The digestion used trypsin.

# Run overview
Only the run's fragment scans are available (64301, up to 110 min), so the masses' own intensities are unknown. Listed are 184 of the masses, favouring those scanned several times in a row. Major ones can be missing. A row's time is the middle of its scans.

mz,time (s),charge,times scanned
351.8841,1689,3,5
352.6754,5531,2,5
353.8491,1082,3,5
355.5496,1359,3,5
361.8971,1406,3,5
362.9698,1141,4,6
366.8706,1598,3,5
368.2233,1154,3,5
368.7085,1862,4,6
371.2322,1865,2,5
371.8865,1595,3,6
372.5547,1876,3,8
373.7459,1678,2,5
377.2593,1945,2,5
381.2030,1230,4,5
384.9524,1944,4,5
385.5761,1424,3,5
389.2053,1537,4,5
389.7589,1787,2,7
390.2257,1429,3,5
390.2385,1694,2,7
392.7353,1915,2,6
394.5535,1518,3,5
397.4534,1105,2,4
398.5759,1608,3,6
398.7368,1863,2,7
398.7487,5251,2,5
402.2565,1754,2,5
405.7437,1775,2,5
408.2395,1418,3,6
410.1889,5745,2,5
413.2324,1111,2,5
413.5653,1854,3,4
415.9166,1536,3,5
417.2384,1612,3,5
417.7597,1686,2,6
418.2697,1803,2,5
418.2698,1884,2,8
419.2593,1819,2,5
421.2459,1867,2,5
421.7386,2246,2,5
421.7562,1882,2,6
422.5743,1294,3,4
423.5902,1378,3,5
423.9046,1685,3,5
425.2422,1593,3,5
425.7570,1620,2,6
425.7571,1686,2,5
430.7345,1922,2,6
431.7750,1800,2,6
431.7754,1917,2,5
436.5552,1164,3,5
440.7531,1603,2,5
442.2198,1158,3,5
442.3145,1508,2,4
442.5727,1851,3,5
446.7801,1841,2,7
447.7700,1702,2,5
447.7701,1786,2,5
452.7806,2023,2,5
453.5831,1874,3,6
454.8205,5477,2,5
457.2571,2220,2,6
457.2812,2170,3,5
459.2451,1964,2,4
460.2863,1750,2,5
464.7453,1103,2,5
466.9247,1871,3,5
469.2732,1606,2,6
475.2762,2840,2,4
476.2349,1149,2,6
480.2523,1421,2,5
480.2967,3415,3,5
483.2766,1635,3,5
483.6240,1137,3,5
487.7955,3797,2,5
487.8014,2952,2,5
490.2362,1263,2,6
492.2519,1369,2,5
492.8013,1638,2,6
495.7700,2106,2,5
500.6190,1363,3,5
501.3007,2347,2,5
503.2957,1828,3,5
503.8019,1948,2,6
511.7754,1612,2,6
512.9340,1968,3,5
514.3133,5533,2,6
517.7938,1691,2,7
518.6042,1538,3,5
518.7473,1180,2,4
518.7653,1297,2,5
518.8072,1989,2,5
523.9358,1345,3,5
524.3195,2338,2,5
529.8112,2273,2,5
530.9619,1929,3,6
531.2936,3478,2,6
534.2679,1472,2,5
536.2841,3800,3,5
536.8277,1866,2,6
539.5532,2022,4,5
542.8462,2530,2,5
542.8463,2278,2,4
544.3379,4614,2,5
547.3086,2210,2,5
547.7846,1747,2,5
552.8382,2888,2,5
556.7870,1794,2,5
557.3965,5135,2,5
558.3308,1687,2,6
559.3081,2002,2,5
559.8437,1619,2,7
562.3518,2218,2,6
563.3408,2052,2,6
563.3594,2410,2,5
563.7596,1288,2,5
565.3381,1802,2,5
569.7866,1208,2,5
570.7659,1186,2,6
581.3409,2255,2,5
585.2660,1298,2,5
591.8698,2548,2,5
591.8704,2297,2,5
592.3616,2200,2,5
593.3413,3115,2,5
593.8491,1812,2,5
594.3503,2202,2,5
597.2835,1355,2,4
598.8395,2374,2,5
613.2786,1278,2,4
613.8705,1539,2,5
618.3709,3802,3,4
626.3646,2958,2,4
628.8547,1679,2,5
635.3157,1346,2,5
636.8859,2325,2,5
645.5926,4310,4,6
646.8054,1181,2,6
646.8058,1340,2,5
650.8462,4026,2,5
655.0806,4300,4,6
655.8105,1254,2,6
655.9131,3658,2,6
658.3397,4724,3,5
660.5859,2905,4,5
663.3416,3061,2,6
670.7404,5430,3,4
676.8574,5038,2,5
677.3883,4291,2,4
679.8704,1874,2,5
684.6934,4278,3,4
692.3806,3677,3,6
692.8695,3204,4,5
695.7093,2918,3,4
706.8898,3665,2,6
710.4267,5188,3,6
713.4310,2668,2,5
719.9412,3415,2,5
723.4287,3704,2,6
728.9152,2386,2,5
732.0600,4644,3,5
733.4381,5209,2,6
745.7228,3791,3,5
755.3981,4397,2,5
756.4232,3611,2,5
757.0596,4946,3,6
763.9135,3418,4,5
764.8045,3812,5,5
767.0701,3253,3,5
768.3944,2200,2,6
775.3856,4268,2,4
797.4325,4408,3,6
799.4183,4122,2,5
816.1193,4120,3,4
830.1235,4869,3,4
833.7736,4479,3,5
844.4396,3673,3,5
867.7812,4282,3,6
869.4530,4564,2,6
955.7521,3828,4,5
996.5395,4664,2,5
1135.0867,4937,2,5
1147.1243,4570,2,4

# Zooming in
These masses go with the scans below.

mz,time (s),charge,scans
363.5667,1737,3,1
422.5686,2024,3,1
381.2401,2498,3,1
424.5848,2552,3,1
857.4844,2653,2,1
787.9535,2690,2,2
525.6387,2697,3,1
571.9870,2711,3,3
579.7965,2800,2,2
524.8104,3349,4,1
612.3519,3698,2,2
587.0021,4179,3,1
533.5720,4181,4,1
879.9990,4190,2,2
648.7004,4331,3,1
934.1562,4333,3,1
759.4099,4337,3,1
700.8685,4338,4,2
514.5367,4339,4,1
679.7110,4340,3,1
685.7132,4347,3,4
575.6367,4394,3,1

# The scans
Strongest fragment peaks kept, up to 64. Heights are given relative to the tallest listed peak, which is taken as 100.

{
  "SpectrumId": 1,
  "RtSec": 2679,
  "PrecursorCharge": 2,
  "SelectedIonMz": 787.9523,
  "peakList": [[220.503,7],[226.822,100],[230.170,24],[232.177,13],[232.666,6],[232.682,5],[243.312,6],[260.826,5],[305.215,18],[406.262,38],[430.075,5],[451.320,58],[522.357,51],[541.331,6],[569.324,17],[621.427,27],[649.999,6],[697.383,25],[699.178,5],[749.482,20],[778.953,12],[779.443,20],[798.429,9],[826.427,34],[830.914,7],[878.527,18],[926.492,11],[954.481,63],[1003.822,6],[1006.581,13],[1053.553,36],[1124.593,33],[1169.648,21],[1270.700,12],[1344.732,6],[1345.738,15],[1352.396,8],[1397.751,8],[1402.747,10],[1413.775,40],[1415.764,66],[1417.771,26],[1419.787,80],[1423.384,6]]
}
First choice: (tmtpro)-TYQQ(deam)QVAK(tmtpro)
Certainty: 99%
Fragment assignments: 305.215 is intact tag, 406.262 is b1, 451.320 is y1, 522.357 is y2, 541.331 is a2, 569.324 is b2, 621.427 is y3, 697.383 is b3, 749.482 is y4, 778.953 is precursor-H2O(2+), 779.443 is precursor-NH3(2+), 798.429 is a4, 826.427 is b4, 878.527 is y5, 926.492 is a5, 954.481 is b5, 1006.581 is y6, 1053.553 is b6, 1124.593 is b7, 1169.648 is y7

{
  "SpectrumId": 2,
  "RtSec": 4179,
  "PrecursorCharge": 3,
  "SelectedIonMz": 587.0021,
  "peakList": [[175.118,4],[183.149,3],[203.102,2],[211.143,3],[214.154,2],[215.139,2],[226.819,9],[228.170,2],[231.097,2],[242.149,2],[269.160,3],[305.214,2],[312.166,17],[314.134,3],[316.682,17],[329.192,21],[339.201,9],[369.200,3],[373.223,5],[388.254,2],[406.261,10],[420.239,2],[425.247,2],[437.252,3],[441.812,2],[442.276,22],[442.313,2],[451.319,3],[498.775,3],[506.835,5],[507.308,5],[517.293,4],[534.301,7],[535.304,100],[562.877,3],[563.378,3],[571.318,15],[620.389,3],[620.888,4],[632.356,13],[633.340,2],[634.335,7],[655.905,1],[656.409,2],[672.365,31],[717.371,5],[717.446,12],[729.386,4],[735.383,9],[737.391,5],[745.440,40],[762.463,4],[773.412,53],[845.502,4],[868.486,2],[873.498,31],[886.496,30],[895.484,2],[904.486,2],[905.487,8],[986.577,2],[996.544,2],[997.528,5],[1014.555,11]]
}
First choice: (tmtpro)-TEPLQITTELPGR
Certainty: 99%
Fragment assignments: 175.118 is y1, 183.149 is int(PL-CO), 203.102 is int(TT), 211.143 is int(PL), 214.154 is int(LQ-CO), 215.139 is int(IT), 231.097 is int(TE), 242.149 is int(LQ), 305.214 is intact tag, 312.166 is y3-NH3, 329.192 is y3, 339.201 is int(PLQ), 406.261 is b1, 425.247 is y4-NH3, 442.276 is y4, 498.775 is y9-H2O(2+), 507.308 is a2, 517.293 is b2-H2O, 535.304 is b2, 571.318 is y5, 632.356 is b3, 672.365 is y6, 717.446 is a4, 745.440 is b4, 773.412 is y7, 845.502 is a5, 868.486 is y8-H2O, 873.498 is b5, 886.496 is y8, 986.577 is b6, 996.544 is y9-H2O, 997.528 is y9-NH3, 1014.555 is y9

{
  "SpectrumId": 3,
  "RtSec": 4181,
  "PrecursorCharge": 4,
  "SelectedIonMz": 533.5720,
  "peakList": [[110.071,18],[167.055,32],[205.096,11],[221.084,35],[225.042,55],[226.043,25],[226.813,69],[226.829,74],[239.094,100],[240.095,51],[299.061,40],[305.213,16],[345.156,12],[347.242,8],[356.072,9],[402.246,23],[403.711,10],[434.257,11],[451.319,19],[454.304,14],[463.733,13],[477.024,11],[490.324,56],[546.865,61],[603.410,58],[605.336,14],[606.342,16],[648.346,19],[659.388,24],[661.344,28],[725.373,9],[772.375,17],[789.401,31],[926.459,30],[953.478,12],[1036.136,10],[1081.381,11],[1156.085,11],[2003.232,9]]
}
First choice: (tmtpro)-LK(tmtpro)EIIHQQMGGLR
Certainty: 99%
Fragment assignments: 110.071 is H immonium, 305.213 is intact tag, 402.246 is y4, 463.733 is y8(2+), 490.324 is b3(2+), 546.865 is b4(2+), 603.410 is b5(2+), 661.344 is y6, 772.375 is y7-NH3, 789.401 is y7, 926.459 is y8

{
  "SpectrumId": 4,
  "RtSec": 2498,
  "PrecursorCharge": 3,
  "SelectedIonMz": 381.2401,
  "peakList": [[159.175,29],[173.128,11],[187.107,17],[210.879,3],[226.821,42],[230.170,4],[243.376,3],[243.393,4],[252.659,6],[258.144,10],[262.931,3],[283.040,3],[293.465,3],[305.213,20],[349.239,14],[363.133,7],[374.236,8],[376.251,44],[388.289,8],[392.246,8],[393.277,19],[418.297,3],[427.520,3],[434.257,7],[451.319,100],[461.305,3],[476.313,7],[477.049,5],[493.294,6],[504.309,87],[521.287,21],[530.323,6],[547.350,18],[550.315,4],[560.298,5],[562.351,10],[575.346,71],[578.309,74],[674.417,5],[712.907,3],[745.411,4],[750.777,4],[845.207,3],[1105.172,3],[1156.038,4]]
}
First choice: none found

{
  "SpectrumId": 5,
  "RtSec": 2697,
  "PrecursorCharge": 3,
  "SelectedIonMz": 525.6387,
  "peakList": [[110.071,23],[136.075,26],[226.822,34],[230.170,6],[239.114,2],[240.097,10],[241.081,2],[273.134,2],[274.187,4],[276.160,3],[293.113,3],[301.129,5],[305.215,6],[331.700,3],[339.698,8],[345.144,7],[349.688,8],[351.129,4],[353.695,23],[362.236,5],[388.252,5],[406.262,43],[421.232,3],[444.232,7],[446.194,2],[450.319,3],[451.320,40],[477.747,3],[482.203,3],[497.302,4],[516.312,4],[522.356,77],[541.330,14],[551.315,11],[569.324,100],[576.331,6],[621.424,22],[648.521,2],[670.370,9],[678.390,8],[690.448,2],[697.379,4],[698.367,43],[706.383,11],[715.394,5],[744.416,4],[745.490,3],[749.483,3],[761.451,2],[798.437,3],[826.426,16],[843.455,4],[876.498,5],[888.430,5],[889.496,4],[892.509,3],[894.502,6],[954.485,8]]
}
Same neutral mass as scan 1, at another charge and at about the same time. A modification may sit on another residue here, which would move the fragments between the two sites. Shared peaks include that scan's b1, b2, b4, b5, y1, y2, y3 and y4.
First choice: (tmtpro)-TYQ(deam)QQVAK(tmtpro)
Certainty: 98%
Fragment assignments: 136.075 is Y immonium, 293.113 is int(YQ(deam)), 305.215 is intact tag, 406.262 is b1, 451.320 is y1, 522.356 is y2, 541.330 is a2, 551.315 is b2-H2O, 569.324 is b2, 621.424 is y3, 670.370 is a3, 698.367 is b3, 749.483 is y4, 826.426 is b4, 954.485 is b5

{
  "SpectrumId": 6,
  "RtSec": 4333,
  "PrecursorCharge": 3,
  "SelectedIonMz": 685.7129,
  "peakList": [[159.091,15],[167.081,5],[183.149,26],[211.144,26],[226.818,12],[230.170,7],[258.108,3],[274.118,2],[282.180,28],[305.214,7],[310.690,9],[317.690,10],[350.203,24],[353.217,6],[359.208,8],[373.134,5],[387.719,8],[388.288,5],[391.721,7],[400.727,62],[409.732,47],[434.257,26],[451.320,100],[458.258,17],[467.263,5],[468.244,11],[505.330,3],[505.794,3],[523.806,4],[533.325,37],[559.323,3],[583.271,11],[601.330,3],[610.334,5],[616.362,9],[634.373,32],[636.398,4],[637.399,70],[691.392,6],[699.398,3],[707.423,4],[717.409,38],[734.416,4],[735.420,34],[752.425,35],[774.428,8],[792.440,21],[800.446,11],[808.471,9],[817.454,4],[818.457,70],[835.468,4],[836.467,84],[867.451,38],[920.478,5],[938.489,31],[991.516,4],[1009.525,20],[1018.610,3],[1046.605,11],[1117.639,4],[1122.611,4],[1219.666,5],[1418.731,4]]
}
First choice: (tmtpro)-EVTTTPLAADDWK(tmtpro)
Certainty: 99%
Fragment assignments: 159.091 is W immonium, 183.149 is int(PL-CO), 211.144 is int(PL), 258.108 is int(AAD), 282.180 is int(PLA), 305.214 is intact tag, 310.690 is y2-NH3(2+), 353.217 is int(PLAA), 373.134 is int(AADD), 434.257 is b1, 451.320 is y1, 468.244 is int(PLAAD), 505.330 is a2, 533.325 is b2, 583.271 is int(PLAADD), 601.330 is y8-H2O(2+), 610.334 is y8(2+), 616.362 is b3-H2O, 634.373 is b3, 637.399 is y2, 707.423 is a4, 717.409 is b4-H2O, 734.416 is y3-H2O, 735.420 is b4, 752.425 is y3, 808.471 is a5, 818.457 is b5-H2O, 836.467 is b5, 867.451 is y4, 920.478 is y5-H2O, 938.489 is y5, 991.516 is y6-H2O, 1009.525 is y6, 1018.610 is a7, 1046.605 is b7, 1117.639 is b8, 1122.611 is y7, 1219.666 is y8, 1418.731 is b11

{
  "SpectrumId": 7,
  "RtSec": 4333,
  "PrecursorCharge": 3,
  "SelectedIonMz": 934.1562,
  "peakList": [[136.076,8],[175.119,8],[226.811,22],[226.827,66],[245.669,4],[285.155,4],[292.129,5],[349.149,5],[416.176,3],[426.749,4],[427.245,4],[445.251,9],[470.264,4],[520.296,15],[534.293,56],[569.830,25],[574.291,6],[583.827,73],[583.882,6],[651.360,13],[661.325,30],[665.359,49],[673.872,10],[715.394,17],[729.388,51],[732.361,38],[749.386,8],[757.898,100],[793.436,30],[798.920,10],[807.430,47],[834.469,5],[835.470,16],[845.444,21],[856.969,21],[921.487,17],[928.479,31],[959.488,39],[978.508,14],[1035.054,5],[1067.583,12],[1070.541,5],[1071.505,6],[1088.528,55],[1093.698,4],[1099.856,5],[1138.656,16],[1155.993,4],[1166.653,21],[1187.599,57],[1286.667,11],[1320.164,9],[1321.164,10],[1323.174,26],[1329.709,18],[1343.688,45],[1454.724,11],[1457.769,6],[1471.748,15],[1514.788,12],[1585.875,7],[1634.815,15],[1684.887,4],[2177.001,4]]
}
First choice: (tmtpro)-RYVESQVYQGVVENLASEQAAR
Certainty: 99%
Fragment assignments: 136.076 is Y immonium, 175.119 is y1, 285.155 is int(QGV), 292.129 is int(YQ), 349.149 is int(YQG), 416.176 is int(ASEQ), 426.749 is b4(2+), 445.251 is y4, 470.264 is b5(2+), 534.293 is b6(2+), 574.291 is y5, 583.827 is b7(2+), 661.325 is y6, 665.359 is b8(2+), 729.388 is b9(2+), 732.361 is y7, 749.386 is b10-NH3(2+), 757.898 is b10(2+), 798.920 is b11-NH3(2+), 807.430 is b11(2+), 845.444 is y8, 856.969 is b12(2+), 921.487 is b13(2+), 928.479 is precursor-NH3(3+), 959.488 is y9, 978.508 is b14(2+), 1035.054 is b15(2+), 1067.583 is b6, 1071.505 is y10-NH3, 1088.528 is y10, 1138.656 is a7, 1166.653 is b7, 1187.599 is y11, 1286.667 is y12, 1329.709 is b8, 1343.688 is y13, 1454.724 is y14-NH3, 1457.769 is b9, 1471.748 is y14, 1514.788 is b10, 1634.815 is y15

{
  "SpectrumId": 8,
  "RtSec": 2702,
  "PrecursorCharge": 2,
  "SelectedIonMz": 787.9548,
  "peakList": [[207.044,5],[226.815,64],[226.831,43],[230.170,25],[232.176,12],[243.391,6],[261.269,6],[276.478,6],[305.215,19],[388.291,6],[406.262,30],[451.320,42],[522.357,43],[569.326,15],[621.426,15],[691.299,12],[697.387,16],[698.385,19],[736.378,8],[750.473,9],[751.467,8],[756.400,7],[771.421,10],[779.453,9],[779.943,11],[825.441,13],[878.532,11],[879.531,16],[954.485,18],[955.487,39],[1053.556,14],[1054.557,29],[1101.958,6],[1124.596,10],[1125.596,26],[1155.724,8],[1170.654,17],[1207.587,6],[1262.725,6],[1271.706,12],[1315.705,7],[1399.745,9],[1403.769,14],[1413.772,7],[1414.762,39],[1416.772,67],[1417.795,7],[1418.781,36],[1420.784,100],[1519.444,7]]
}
The same neutral mass as scan 5, at another charge and at about the same time. A modification may sit on another residue here, which would move the fragments between the two sites. Shared peaks include that scan's b1, b2, b5, y1, y2 and y3.
First choice: (tmtpro)-TYQQQ(deam)VAK(tmtpro)
Certainty: 99%
Fragment assignments: 305.215 is intact tag, 406.262 is b1, 451.320 is y1, 522.357 is y2, 569.326 is b2, 621.426 is y3, 697.387 is b3, 750.473 is y4, 825.441 is b4, 878.532 is y5, 954.485 is b5, 1053.556 is b6, 1124.596 is b7

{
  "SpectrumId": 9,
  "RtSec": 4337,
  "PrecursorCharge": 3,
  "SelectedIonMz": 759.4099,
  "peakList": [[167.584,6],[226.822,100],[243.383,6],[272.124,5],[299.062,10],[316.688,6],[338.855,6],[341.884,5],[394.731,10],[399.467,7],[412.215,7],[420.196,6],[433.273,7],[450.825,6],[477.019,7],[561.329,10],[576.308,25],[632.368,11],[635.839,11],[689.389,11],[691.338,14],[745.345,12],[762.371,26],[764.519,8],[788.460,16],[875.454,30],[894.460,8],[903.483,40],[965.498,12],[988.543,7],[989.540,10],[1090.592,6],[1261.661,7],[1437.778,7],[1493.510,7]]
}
First choice: (tmtpro)-QQAGVDIGNTIIADGSGLSR
Certainty: 99%
Fragment assignments: 272.124 is int(GVD), 433.273 is b1, 561.329 is b2, 576.308 is y6, 632.368 is b3, 689.389 is b4, 691.338 is y7, 745.345 is y8-NH3, 762.371 is y8, 788.460 is b5, 875.454 is y9, 903.483 is b6, 988.543 is y10

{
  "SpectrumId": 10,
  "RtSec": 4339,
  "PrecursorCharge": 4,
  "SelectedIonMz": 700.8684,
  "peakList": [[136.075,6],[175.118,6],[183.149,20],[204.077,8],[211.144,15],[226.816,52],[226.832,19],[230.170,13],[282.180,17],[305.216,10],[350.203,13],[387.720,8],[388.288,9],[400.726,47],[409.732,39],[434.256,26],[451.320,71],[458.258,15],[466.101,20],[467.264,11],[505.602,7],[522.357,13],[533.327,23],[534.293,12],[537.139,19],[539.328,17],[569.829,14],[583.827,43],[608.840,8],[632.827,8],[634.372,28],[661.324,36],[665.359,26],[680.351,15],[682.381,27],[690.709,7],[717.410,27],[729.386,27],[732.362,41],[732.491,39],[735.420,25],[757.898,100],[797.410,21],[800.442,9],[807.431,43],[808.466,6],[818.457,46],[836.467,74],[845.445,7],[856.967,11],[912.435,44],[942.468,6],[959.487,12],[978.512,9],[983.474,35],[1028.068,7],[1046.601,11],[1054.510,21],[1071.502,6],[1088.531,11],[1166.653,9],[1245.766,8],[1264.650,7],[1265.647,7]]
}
Same neutral mass as scan 7, at another charge and at about the same time. The peaks in common include scan 7's b12(2+), b14(2+), y1, y6, y7, y8, y9 and y10.
First choice: (tmtpro)-RYVESQVYQGVVENLASEQAAR
Certainty: 99%
Fragment assignments: 136.075 is Y immonium, 175.118 is y1, 305.216 is intact tag, 534.293 is b6(2+), 583.827 is b7(2+), 661.324 is y6, 665.359 is b8(2+), 729.386 is b9(2+), 732.362 is y7, 757.898 is b10(2+), 807.431 is b11(2+), 845.445 is y8, 856.967 is b12(2+), 942.468 is y9-NH3, 959.487 is y9, 978.512 is b14(2+), 1071.502 is y10-NH3, 1088.531 is y10, 1166.653 is b7

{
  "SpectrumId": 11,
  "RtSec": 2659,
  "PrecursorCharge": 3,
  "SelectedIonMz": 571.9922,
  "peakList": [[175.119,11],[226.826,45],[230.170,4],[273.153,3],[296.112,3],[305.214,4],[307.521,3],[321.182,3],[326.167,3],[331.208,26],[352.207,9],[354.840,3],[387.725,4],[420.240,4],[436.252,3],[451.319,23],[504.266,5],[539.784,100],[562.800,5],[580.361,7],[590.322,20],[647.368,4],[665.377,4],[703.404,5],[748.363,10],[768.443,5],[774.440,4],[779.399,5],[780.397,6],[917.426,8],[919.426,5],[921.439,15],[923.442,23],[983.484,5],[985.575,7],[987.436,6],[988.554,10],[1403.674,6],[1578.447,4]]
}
First choice: (tmtpro)-NGNLATASTEK(tmtpro)
Certainty: 99%
Fragment assignments: 305.214 is intact tag, 420.240 is y5(2+), 451.319 is y1, 580.361 is y2, 590.322 is b3, 703.404 is b4, 768.443 is y4, 774.440 is b5

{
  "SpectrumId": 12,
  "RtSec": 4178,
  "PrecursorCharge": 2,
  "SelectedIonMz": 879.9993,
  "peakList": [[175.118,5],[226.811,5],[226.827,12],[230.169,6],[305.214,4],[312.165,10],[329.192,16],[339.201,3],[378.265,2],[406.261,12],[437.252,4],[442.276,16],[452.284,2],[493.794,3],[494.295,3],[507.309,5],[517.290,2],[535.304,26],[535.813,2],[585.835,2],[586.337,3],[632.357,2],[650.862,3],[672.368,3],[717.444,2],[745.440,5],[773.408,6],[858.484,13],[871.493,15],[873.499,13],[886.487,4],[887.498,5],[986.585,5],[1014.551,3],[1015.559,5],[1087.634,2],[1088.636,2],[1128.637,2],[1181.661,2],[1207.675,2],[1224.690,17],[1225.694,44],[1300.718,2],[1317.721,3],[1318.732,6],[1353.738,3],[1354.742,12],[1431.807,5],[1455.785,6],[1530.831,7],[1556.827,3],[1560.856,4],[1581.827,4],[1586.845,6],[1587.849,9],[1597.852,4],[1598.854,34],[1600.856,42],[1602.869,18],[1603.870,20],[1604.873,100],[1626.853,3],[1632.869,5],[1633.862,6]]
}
Same neutral mass as scan 2, in a different charge state and at about the same time. Shared peaks include scan 2's b5, b6, y1, y3, y4, y6, y7 and y9.
First choice: (tmtpro)-TEPLQITTELPGR
Certainty: 99%
Fragment assignments: 175.118 is y1, 305.214 is intact tag, 312.165 is y3-NH3, 329.192 is y3, 339.201 is int(PLQ), 378.265 is a1, 406.261 is b1, 442.276 is y4, 452.284 is int(PLQI), 507.309 is a2, 517.290 is b2-H2O, 535.304 is b2, 632.357 is b3, 672.368 is y6, 717.444 is a4, 745.440 is b4, 773.408 is y7, 871.493 is precursor-NH3(2+), 873.499 is b5, 986.585 is b6, 1014.551 is y9, 1087.634 is b7, 1088.636 is b7 13C, 1207.675 is y11-NH3, 1224.690 is y11, 1317.721 is b9, 1353.738 is y12

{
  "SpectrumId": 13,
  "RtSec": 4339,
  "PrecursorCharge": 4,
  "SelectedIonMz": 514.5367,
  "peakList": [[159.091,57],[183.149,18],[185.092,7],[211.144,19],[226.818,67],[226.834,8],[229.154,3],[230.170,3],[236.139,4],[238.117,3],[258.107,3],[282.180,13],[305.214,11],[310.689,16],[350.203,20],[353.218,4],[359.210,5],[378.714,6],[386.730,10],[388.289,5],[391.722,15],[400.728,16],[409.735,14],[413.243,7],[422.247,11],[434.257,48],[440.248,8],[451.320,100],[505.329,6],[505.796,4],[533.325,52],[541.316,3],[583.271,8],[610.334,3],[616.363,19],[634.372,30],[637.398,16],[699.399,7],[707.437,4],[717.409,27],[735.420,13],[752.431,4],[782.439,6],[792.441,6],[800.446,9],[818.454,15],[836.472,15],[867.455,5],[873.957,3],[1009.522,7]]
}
Same neutral mass as scan 6, in a different charge state and at about the same time. Shared peaks include that scan's b4, b5, y1, y2, y3, y4, y6 and y8(2+).
First choice: (tmtpro)-EVTTTPLAADDWK(tmtpro)
Certainty: 99%
Fragment assignments: 159.091 is W immonium, 183.149 is int(PL-CO), 211.144 is int(PL), 258.107 is int(AAD), 282.180 is int(PLA), 305.214 is intact tag, 310.689 is y2-NH3(2+), 353.218 is int(PLAA), 434.257 is b1, 451.320 is y1, 505.329 is a2, 533.325 is b2, 583.271 is int(PLAADD), 610.334 is y8(2+), 616.363 is b3-H2O, 634.372 is b3, 637.398 is y2, 717.409 is b4-H2O, 735.420 is b4, 752.431 is y3, 818.454 is b5-H2O, 836.472 is b5, 867.455 is y4, 1009.522 is y6

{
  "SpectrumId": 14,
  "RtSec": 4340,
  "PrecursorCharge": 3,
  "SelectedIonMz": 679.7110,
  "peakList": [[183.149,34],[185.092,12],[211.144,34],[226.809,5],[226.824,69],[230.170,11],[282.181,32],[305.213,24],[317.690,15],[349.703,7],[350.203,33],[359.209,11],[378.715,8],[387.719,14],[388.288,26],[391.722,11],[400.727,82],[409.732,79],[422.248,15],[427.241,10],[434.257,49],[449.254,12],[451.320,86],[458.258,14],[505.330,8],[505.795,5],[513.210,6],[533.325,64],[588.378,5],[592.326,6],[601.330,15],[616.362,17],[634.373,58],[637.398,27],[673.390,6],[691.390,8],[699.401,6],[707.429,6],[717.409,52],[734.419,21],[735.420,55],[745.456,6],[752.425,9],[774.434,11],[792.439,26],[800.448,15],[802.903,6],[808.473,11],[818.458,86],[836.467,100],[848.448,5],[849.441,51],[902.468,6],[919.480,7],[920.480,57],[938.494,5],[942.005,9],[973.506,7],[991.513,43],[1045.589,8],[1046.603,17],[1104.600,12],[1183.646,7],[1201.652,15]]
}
First choice: no confident match

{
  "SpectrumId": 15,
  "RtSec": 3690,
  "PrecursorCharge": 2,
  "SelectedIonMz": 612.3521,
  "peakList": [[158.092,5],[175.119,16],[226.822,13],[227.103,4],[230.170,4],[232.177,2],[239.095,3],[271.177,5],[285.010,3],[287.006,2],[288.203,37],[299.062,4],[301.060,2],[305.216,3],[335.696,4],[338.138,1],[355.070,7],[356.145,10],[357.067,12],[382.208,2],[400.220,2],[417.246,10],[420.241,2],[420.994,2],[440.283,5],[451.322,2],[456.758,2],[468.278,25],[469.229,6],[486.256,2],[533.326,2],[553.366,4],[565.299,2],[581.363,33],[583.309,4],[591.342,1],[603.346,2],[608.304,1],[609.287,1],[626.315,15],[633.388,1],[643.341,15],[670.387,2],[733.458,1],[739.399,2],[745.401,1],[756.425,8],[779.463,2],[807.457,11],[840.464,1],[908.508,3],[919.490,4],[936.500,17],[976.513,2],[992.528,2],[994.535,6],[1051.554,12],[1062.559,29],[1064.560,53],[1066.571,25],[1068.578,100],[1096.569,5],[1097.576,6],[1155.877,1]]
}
First choice: (tmtpro)-YIPEELR
Certainty: 95%
Fragment assignments: 158.092 is y1-NH3, 175.119 is y1, 271.177 is y2-NH3, 288.203 is y2, 305.216 is intact tag, 356.145 is int(PEE), 400.220 is y3-NH3, 417.246 is y3, 440.283 is a1, 468.278 is b1, 469.229 is int(IPEE), 553.366 is a2, 581.363 is b2, 603.346 is precursor-H2O(2+), 626.315 is y5-NH3, 643.341 is y5, 739.399 is y6-NH3, 756.425 is y6, 779.463 is a4, 807.457 is b4, 908.508 is a5, 936.500 is b5

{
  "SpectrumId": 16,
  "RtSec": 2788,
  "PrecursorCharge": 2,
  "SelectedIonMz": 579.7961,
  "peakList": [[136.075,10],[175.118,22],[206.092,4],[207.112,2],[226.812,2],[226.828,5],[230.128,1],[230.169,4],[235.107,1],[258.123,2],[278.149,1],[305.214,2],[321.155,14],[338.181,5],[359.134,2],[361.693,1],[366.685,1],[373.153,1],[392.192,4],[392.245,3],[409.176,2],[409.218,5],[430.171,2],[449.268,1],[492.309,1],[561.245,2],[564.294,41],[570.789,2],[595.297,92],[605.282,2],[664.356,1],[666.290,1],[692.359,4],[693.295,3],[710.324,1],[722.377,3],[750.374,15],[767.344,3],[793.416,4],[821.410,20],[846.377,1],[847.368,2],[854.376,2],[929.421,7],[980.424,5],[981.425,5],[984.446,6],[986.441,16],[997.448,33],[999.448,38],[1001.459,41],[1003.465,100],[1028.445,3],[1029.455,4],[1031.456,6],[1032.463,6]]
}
First choice: (tmtpro)-SGDWAYR
Certainty: 99%
Fragment assignments: 136.075 is Y immonium, 175.118 is y1, 207.112 is int(AY-CO), 230.128 is int(WA-CO), 235.107 is int(AY), 258.123 is int(WA), 305.214 is intact tag, 321.155 is y2-NH3, 338.181 is y2, 359.134 is int(GDW), 392.192 is y3-NH3, 392.245 is b1, 409.218 is y3, 430.171 is int(GDWA), 449.268 is b2, 564.294 is b3, 570.789 is precursor-H2O(2+), 595.297 is y4, 693.295 is y5-NH3, 710.324 is y5, 722.377 is a4, 750.374 is b4, 767.344 is y6, 793.416 is a5, 821.410 is b5

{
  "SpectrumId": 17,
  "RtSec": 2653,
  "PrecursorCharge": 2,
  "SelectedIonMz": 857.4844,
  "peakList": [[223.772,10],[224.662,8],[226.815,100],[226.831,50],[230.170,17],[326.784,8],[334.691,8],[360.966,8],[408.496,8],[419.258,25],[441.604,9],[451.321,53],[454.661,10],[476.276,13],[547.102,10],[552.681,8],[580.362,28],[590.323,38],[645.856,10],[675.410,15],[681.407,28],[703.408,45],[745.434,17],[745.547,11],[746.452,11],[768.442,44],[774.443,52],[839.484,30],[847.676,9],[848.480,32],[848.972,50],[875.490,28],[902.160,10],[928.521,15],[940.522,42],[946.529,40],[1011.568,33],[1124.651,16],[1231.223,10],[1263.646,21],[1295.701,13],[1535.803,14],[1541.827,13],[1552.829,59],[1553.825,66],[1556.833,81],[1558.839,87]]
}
Same neutral mass as scan 11, in a different charge state and at about the same time. Recurring here: scan 11's b3, b4, b5, y1, y2 and y4.
First choice: (tmtpro)-NGNLATASTEK(tmtpro)
Certainty: 99%
Fragment assignments: 419.258 is b1, 451.321 is y1, 476.276 is b2, 580.362 is y2, 590.323 is b3, 675.410 is a4, 681.407 is y3, 703.408 is b4, 746.452 is a5, 768.442 is y4, 774.443 is b5, 839.484 is y5, 848.480 is precursor-H2O(2+), 848.972 is precursor-NH3(2+), 875.490 is b6, 928.521 is b7-H2O, 940.522 is y6, 946.529 is b7, 1011.568 is y7, 1124.651 is y8, 1263.646 is b10, 1295.701 is y10

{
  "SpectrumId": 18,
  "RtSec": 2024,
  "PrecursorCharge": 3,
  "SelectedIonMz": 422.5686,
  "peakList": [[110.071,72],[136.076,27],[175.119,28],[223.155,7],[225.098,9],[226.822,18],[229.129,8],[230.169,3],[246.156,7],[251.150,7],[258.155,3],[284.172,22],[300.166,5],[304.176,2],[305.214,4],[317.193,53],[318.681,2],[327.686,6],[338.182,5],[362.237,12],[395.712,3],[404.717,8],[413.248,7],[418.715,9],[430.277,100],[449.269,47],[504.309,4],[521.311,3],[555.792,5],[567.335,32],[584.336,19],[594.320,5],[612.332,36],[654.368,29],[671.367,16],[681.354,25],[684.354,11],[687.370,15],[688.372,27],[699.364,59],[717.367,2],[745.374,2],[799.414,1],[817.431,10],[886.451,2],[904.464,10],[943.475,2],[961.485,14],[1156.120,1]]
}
First choice: (tmtpro)-GSYSHLAAR
Certainty: 99%
Fragment assignments: 110.071 is H immonium, 136.076 is Y immonium, 175.119 is y1, 223.155 is int(HL-CO), 225.098 is int(SH), 229.129 is y2-NH3, 246.156 is y2, 251.150 is int(HL), 284.172 is y5(2+), 300.166 is y3-NH3, 305.214 is intact tag, 317.193 is y3, 318.681 is y6-H2O(2+), 327.686 is y6(2+), 338.182 is int(SHL), 362.237 is b1, 413.248 is y4-NH3, 418.715 is b5(2+), 430.277 is y4, 449.269 is b2, 567.335 is y5, 584.336 is a3, 594.320 is b3-H2O, 612.332 is b3, 654.368 is y6, 671.367 is a4, 681.354 is b4-H2O, 699.364 is b4, 799.414 is y7-H2O, 817.431 is y7, 886.451 is y8-H2O, 904.464 is y8

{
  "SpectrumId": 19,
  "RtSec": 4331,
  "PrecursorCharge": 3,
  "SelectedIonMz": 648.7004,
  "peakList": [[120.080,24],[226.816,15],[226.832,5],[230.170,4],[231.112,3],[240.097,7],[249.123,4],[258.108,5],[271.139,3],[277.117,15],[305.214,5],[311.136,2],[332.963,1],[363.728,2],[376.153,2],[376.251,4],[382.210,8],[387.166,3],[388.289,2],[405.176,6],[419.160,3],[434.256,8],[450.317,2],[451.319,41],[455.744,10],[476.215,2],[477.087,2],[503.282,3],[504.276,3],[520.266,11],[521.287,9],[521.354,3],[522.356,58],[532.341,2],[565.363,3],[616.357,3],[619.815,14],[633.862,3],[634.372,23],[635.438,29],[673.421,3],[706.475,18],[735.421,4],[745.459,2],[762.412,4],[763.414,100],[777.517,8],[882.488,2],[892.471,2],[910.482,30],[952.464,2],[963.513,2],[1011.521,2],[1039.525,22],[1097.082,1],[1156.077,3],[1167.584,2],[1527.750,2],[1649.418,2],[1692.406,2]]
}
First choice: (tmtpro)-ESLEFEQAALAK(tmtpro)
Certainty: 99%
Fragment assignments: 120.080 is F immonium, 240.097 is int(EQ-H2O), 249.123 is int(EF-CO), 258.108 is int(EQ), 271.139 is int(QAA), 277.117 is int(EF), 305.214 is intact tag, 387.166 is int(FEQ-H2O), 405.176 is int(FEQ), 434.256 is b1, 451.319 is y1, 476.215 is int(FEQA), 503.282 is b2-H2O, 521.287 is b2, 522.356 is y2, 616.357 is b3-H2O, 634.372 is b3, 635.438 is y3, 706.475 is y4, 735.421 is a4, 763.414 is b4, 777.517 is y5, 882.488 is a5, 892.471 is b5-H2O, 910.482 is b5, 1039.525 is b6, 1167.584 is b7

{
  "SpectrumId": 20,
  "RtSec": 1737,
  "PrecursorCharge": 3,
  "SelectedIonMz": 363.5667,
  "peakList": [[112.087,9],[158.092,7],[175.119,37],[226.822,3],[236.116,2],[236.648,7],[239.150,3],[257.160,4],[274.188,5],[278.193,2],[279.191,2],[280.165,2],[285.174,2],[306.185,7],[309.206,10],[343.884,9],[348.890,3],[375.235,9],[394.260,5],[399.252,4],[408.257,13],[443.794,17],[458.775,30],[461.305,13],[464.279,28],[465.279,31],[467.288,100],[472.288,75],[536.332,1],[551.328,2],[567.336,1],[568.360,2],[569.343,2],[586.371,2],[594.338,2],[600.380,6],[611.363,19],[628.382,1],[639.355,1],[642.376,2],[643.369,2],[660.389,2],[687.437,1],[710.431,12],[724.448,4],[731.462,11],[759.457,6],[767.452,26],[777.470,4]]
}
First choice: (tmtpro)-GVRPTVR
Certainty: 99%
Fragment assignments: 112.087 is R-NH3 immonium, 158.092 is y1-NH3, 175.119 is y1, 236.648 is y4(2+), 257.160 is y2-NH3, 274.188 is y2, 306.185 is y5-NH3(2+), 309.206 is b3(2+), 375.235 is y3, 399.252 is b5-H2O(2+), 408.257 is b5(2+), 461.305 is b2, 472.288 is y4, 600.380 is b3-NH3, 611.363 is y5-NH3, 710.431 is y6-NH3

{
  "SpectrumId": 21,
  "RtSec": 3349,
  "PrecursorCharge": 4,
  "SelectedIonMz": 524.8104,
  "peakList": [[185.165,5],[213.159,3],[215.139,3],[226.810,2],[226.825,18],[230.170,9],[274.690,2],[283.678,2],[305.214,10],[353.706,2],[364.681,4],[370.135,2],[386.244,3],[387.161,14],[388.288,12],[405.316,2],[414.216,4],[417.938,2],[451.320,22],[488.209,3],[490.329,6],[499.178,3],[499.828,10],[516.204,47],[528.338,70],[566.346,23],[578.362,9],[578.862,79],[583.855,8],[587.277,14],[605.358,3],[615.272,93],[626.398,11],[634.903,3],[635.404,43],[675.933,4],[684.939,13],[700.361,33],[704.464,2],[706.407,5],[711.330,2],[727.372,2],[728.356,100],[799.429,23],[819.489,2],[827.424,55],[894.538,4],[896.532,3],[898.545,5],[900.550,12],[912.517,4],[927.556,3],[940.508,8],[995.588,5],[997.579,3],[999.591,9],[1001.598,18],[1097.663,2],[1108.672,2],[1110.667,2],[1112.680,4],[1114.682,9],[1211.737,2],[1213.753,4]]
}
First choice: RDDEVIVLTGK(tmtpro)DK(tmtpro)
Certainty: 99%
Fragment assignments: 185.165 is int(VI-CO), 213.159 is int(VI), 215.139 is int(LT), 283.678 is y2(2+), 305.214 is intact tag, 364.681 is b6(2+), 370.135 is b3-NH3, 386.244 is y5(3+), 387.161 is b3, 414.216 is b7(2+), 451.320 is y1, 488.209 is a4, 490.329 is int(GK(tmtpro)), 499.178 is b4-NH3, 499.828 is y3(2+), 516.204 is b4, 528.338 is y4(2+), 566.346 is y2, 578.862 is y5(2+), 587.277 is a5, 605.358 is int(GK(tmtpro)D), 615.272 is b5, 626.398 is y6-H2O(2+), 635.404 is y6(2+), 675.933 is y7-H2O(2+), 684.939 is y7(2+), 700.361 is a6, 704.464 is int(LTGK(tmtpro)), 706.407 is int(TGK(tmtpro)D), 711.330 is b6-NH3, 728.356 is b6, 799.429 is a7, 827.424 is b7, 912.517 is a8, 940.508 is b8

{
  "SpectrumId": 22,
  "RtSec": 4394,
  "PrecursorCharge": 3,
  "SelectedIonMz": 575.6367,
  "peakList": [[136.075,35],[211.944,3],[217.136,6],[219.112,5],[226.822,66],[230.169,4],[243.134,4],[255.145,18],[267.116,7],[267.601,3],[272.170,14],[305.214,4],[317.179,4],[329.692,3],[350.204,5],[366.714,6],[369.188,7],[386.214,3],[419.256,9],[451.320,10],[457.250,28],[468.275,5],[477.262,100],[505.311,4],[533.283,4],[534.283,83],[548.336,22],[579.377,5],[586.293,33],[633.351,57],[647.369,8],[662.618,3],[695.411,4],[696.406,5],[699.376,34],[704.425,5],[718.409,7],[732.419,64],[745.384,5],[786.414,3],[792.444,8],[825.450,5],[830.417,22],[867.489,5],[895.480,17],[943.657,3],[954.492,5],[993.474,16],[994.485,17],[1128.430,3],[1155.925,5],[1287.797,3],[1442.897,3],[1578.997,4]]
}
First choice: (tmtpro)-NDVVYMLEANPR
Certainty: 99%
Fragment assignments: 136.075 is Y immonium, 243.134 is int(LE), 255.145 is y2-NH3, 272.170 is y2, 305.214 is intact tag, 369.188 is y3-NH3, 386.214 is y3, 419.256 is b1, 457.250 is y4, 534.283 is b2, 586.293 is y5, 633.351 is b3, 699.376 is y6, 704.425 is a4, 732.419 is b4, 830.417 is y7, 867.489 is a5, 895.480 is b5, 993.474 is y8, 994.485 is y8 13C

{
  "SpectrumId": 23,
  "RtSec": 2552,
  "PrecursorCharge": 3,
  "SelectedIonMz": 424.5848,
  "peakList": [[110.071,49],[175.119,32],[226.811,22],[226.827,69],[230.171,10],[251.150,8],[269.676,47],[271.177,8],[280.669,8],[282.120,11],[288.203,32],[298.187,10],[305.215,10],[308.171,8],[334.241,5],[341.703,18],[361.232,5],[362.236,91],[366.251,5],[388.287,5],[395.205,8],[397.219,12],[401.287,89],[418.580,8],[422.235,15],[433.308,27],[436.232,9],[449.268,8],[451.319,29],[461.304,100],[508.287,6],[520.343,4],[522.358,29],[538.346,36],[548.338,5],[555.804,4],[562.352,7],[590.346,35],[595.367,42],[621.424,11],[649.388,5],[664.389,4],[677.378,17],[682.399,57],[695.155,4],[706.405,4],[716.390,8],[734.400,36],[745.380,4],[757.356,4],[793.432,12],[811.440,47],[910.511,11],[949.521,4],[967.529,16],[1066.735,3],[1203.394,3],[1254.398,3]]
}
First choice: (tmtpro)-GVESGHLLR
Certainty: 99%
Fragment assignments: 110.071 is H immonium, 175.119 is y1, 251.150 is int(HL), 269.676 is y4(2+), 271.177 is y2-NH3, 282.120 is int(SGH), 288.203 is y2, 298.187 is y5(2+), 305.215 is intact tag, 308.171 is int(GHL), 334.241 is a1, 341.703 is y6(2+), 362.236 is b1, 395.205 is int(SGHL), 397.219 is y7-H2O(2+), 401.287 is y3, 418.580 is precursor-H2O(3+), 433.308 is a2, 436.232 is b6(2+), 461.304 is b2, 538.346 is y4, 562.352 is a3, 590.346 is b3, 595.367 is y5, 649.388 is a4, 664.389 is y6-H2O, 677.378 is b4, 682.399 is y6, 706.405 is a5, 716.390 is b5-H2O, 734.400 is b5, 793.432 is y7-H2O, 811.440 is y7, 910.511 is y8

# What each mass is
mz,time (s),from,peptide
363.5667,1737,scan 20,(tmtpro)-GVRPTVR
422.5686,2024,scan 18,(tmtpro)-GSYSHLAAR
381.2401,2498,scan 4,no label
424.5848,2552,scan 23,(tmtpro)-GVESGHLLR
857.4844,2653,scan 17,(tmtpro)-NGNLATASTEK(tmtpro)
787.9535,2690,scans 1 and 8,(tmtpro)-TYQQ(deam)QVAK(tmtpro)
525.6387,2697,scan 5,(tmtpro)-TYQ(deam)QQVAK(tmtpro)
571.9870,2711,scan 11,(tmtpro)-NGNLATASTEK(tmtpro)
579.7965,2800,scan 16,(tmtpro)-SGDWAYR
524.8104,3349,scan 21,RDDEVIVLTGK(tmtpro)DK(tmtpro)
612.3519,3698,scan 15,(tmtpro)-YIPEELR
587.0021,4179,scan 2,(tmtpro)-TEPLQITTELPGR
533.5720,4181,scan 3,(tmtpro)-LK(tmtpro)EIIHQQMGGLR
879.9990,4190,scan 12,(tmtpro)-TEPLQITTELPGR
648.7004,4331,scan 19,(tmtpro)-ESLEFEQAALAK(tmtpro)
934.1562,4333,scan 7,(tmtpro)-RYVESQVYQGVVENLASEQAAR
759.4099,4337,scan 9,(tmtpro)-QQAGVDIGNTIIADGSGLSR
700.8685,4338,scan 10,(tmtpro)-RYVESQVYQGVVENLASEQAAR
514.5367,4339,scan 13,(tmtpro)-EVTTTPLAADDWK(tmtpro)
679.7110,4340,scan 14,no label
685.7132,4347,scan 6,(tmtpro)-EVTTTPLAADDWK(tmtpro)
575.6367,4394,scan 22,(tmtpro)-NDVVYMLEANPR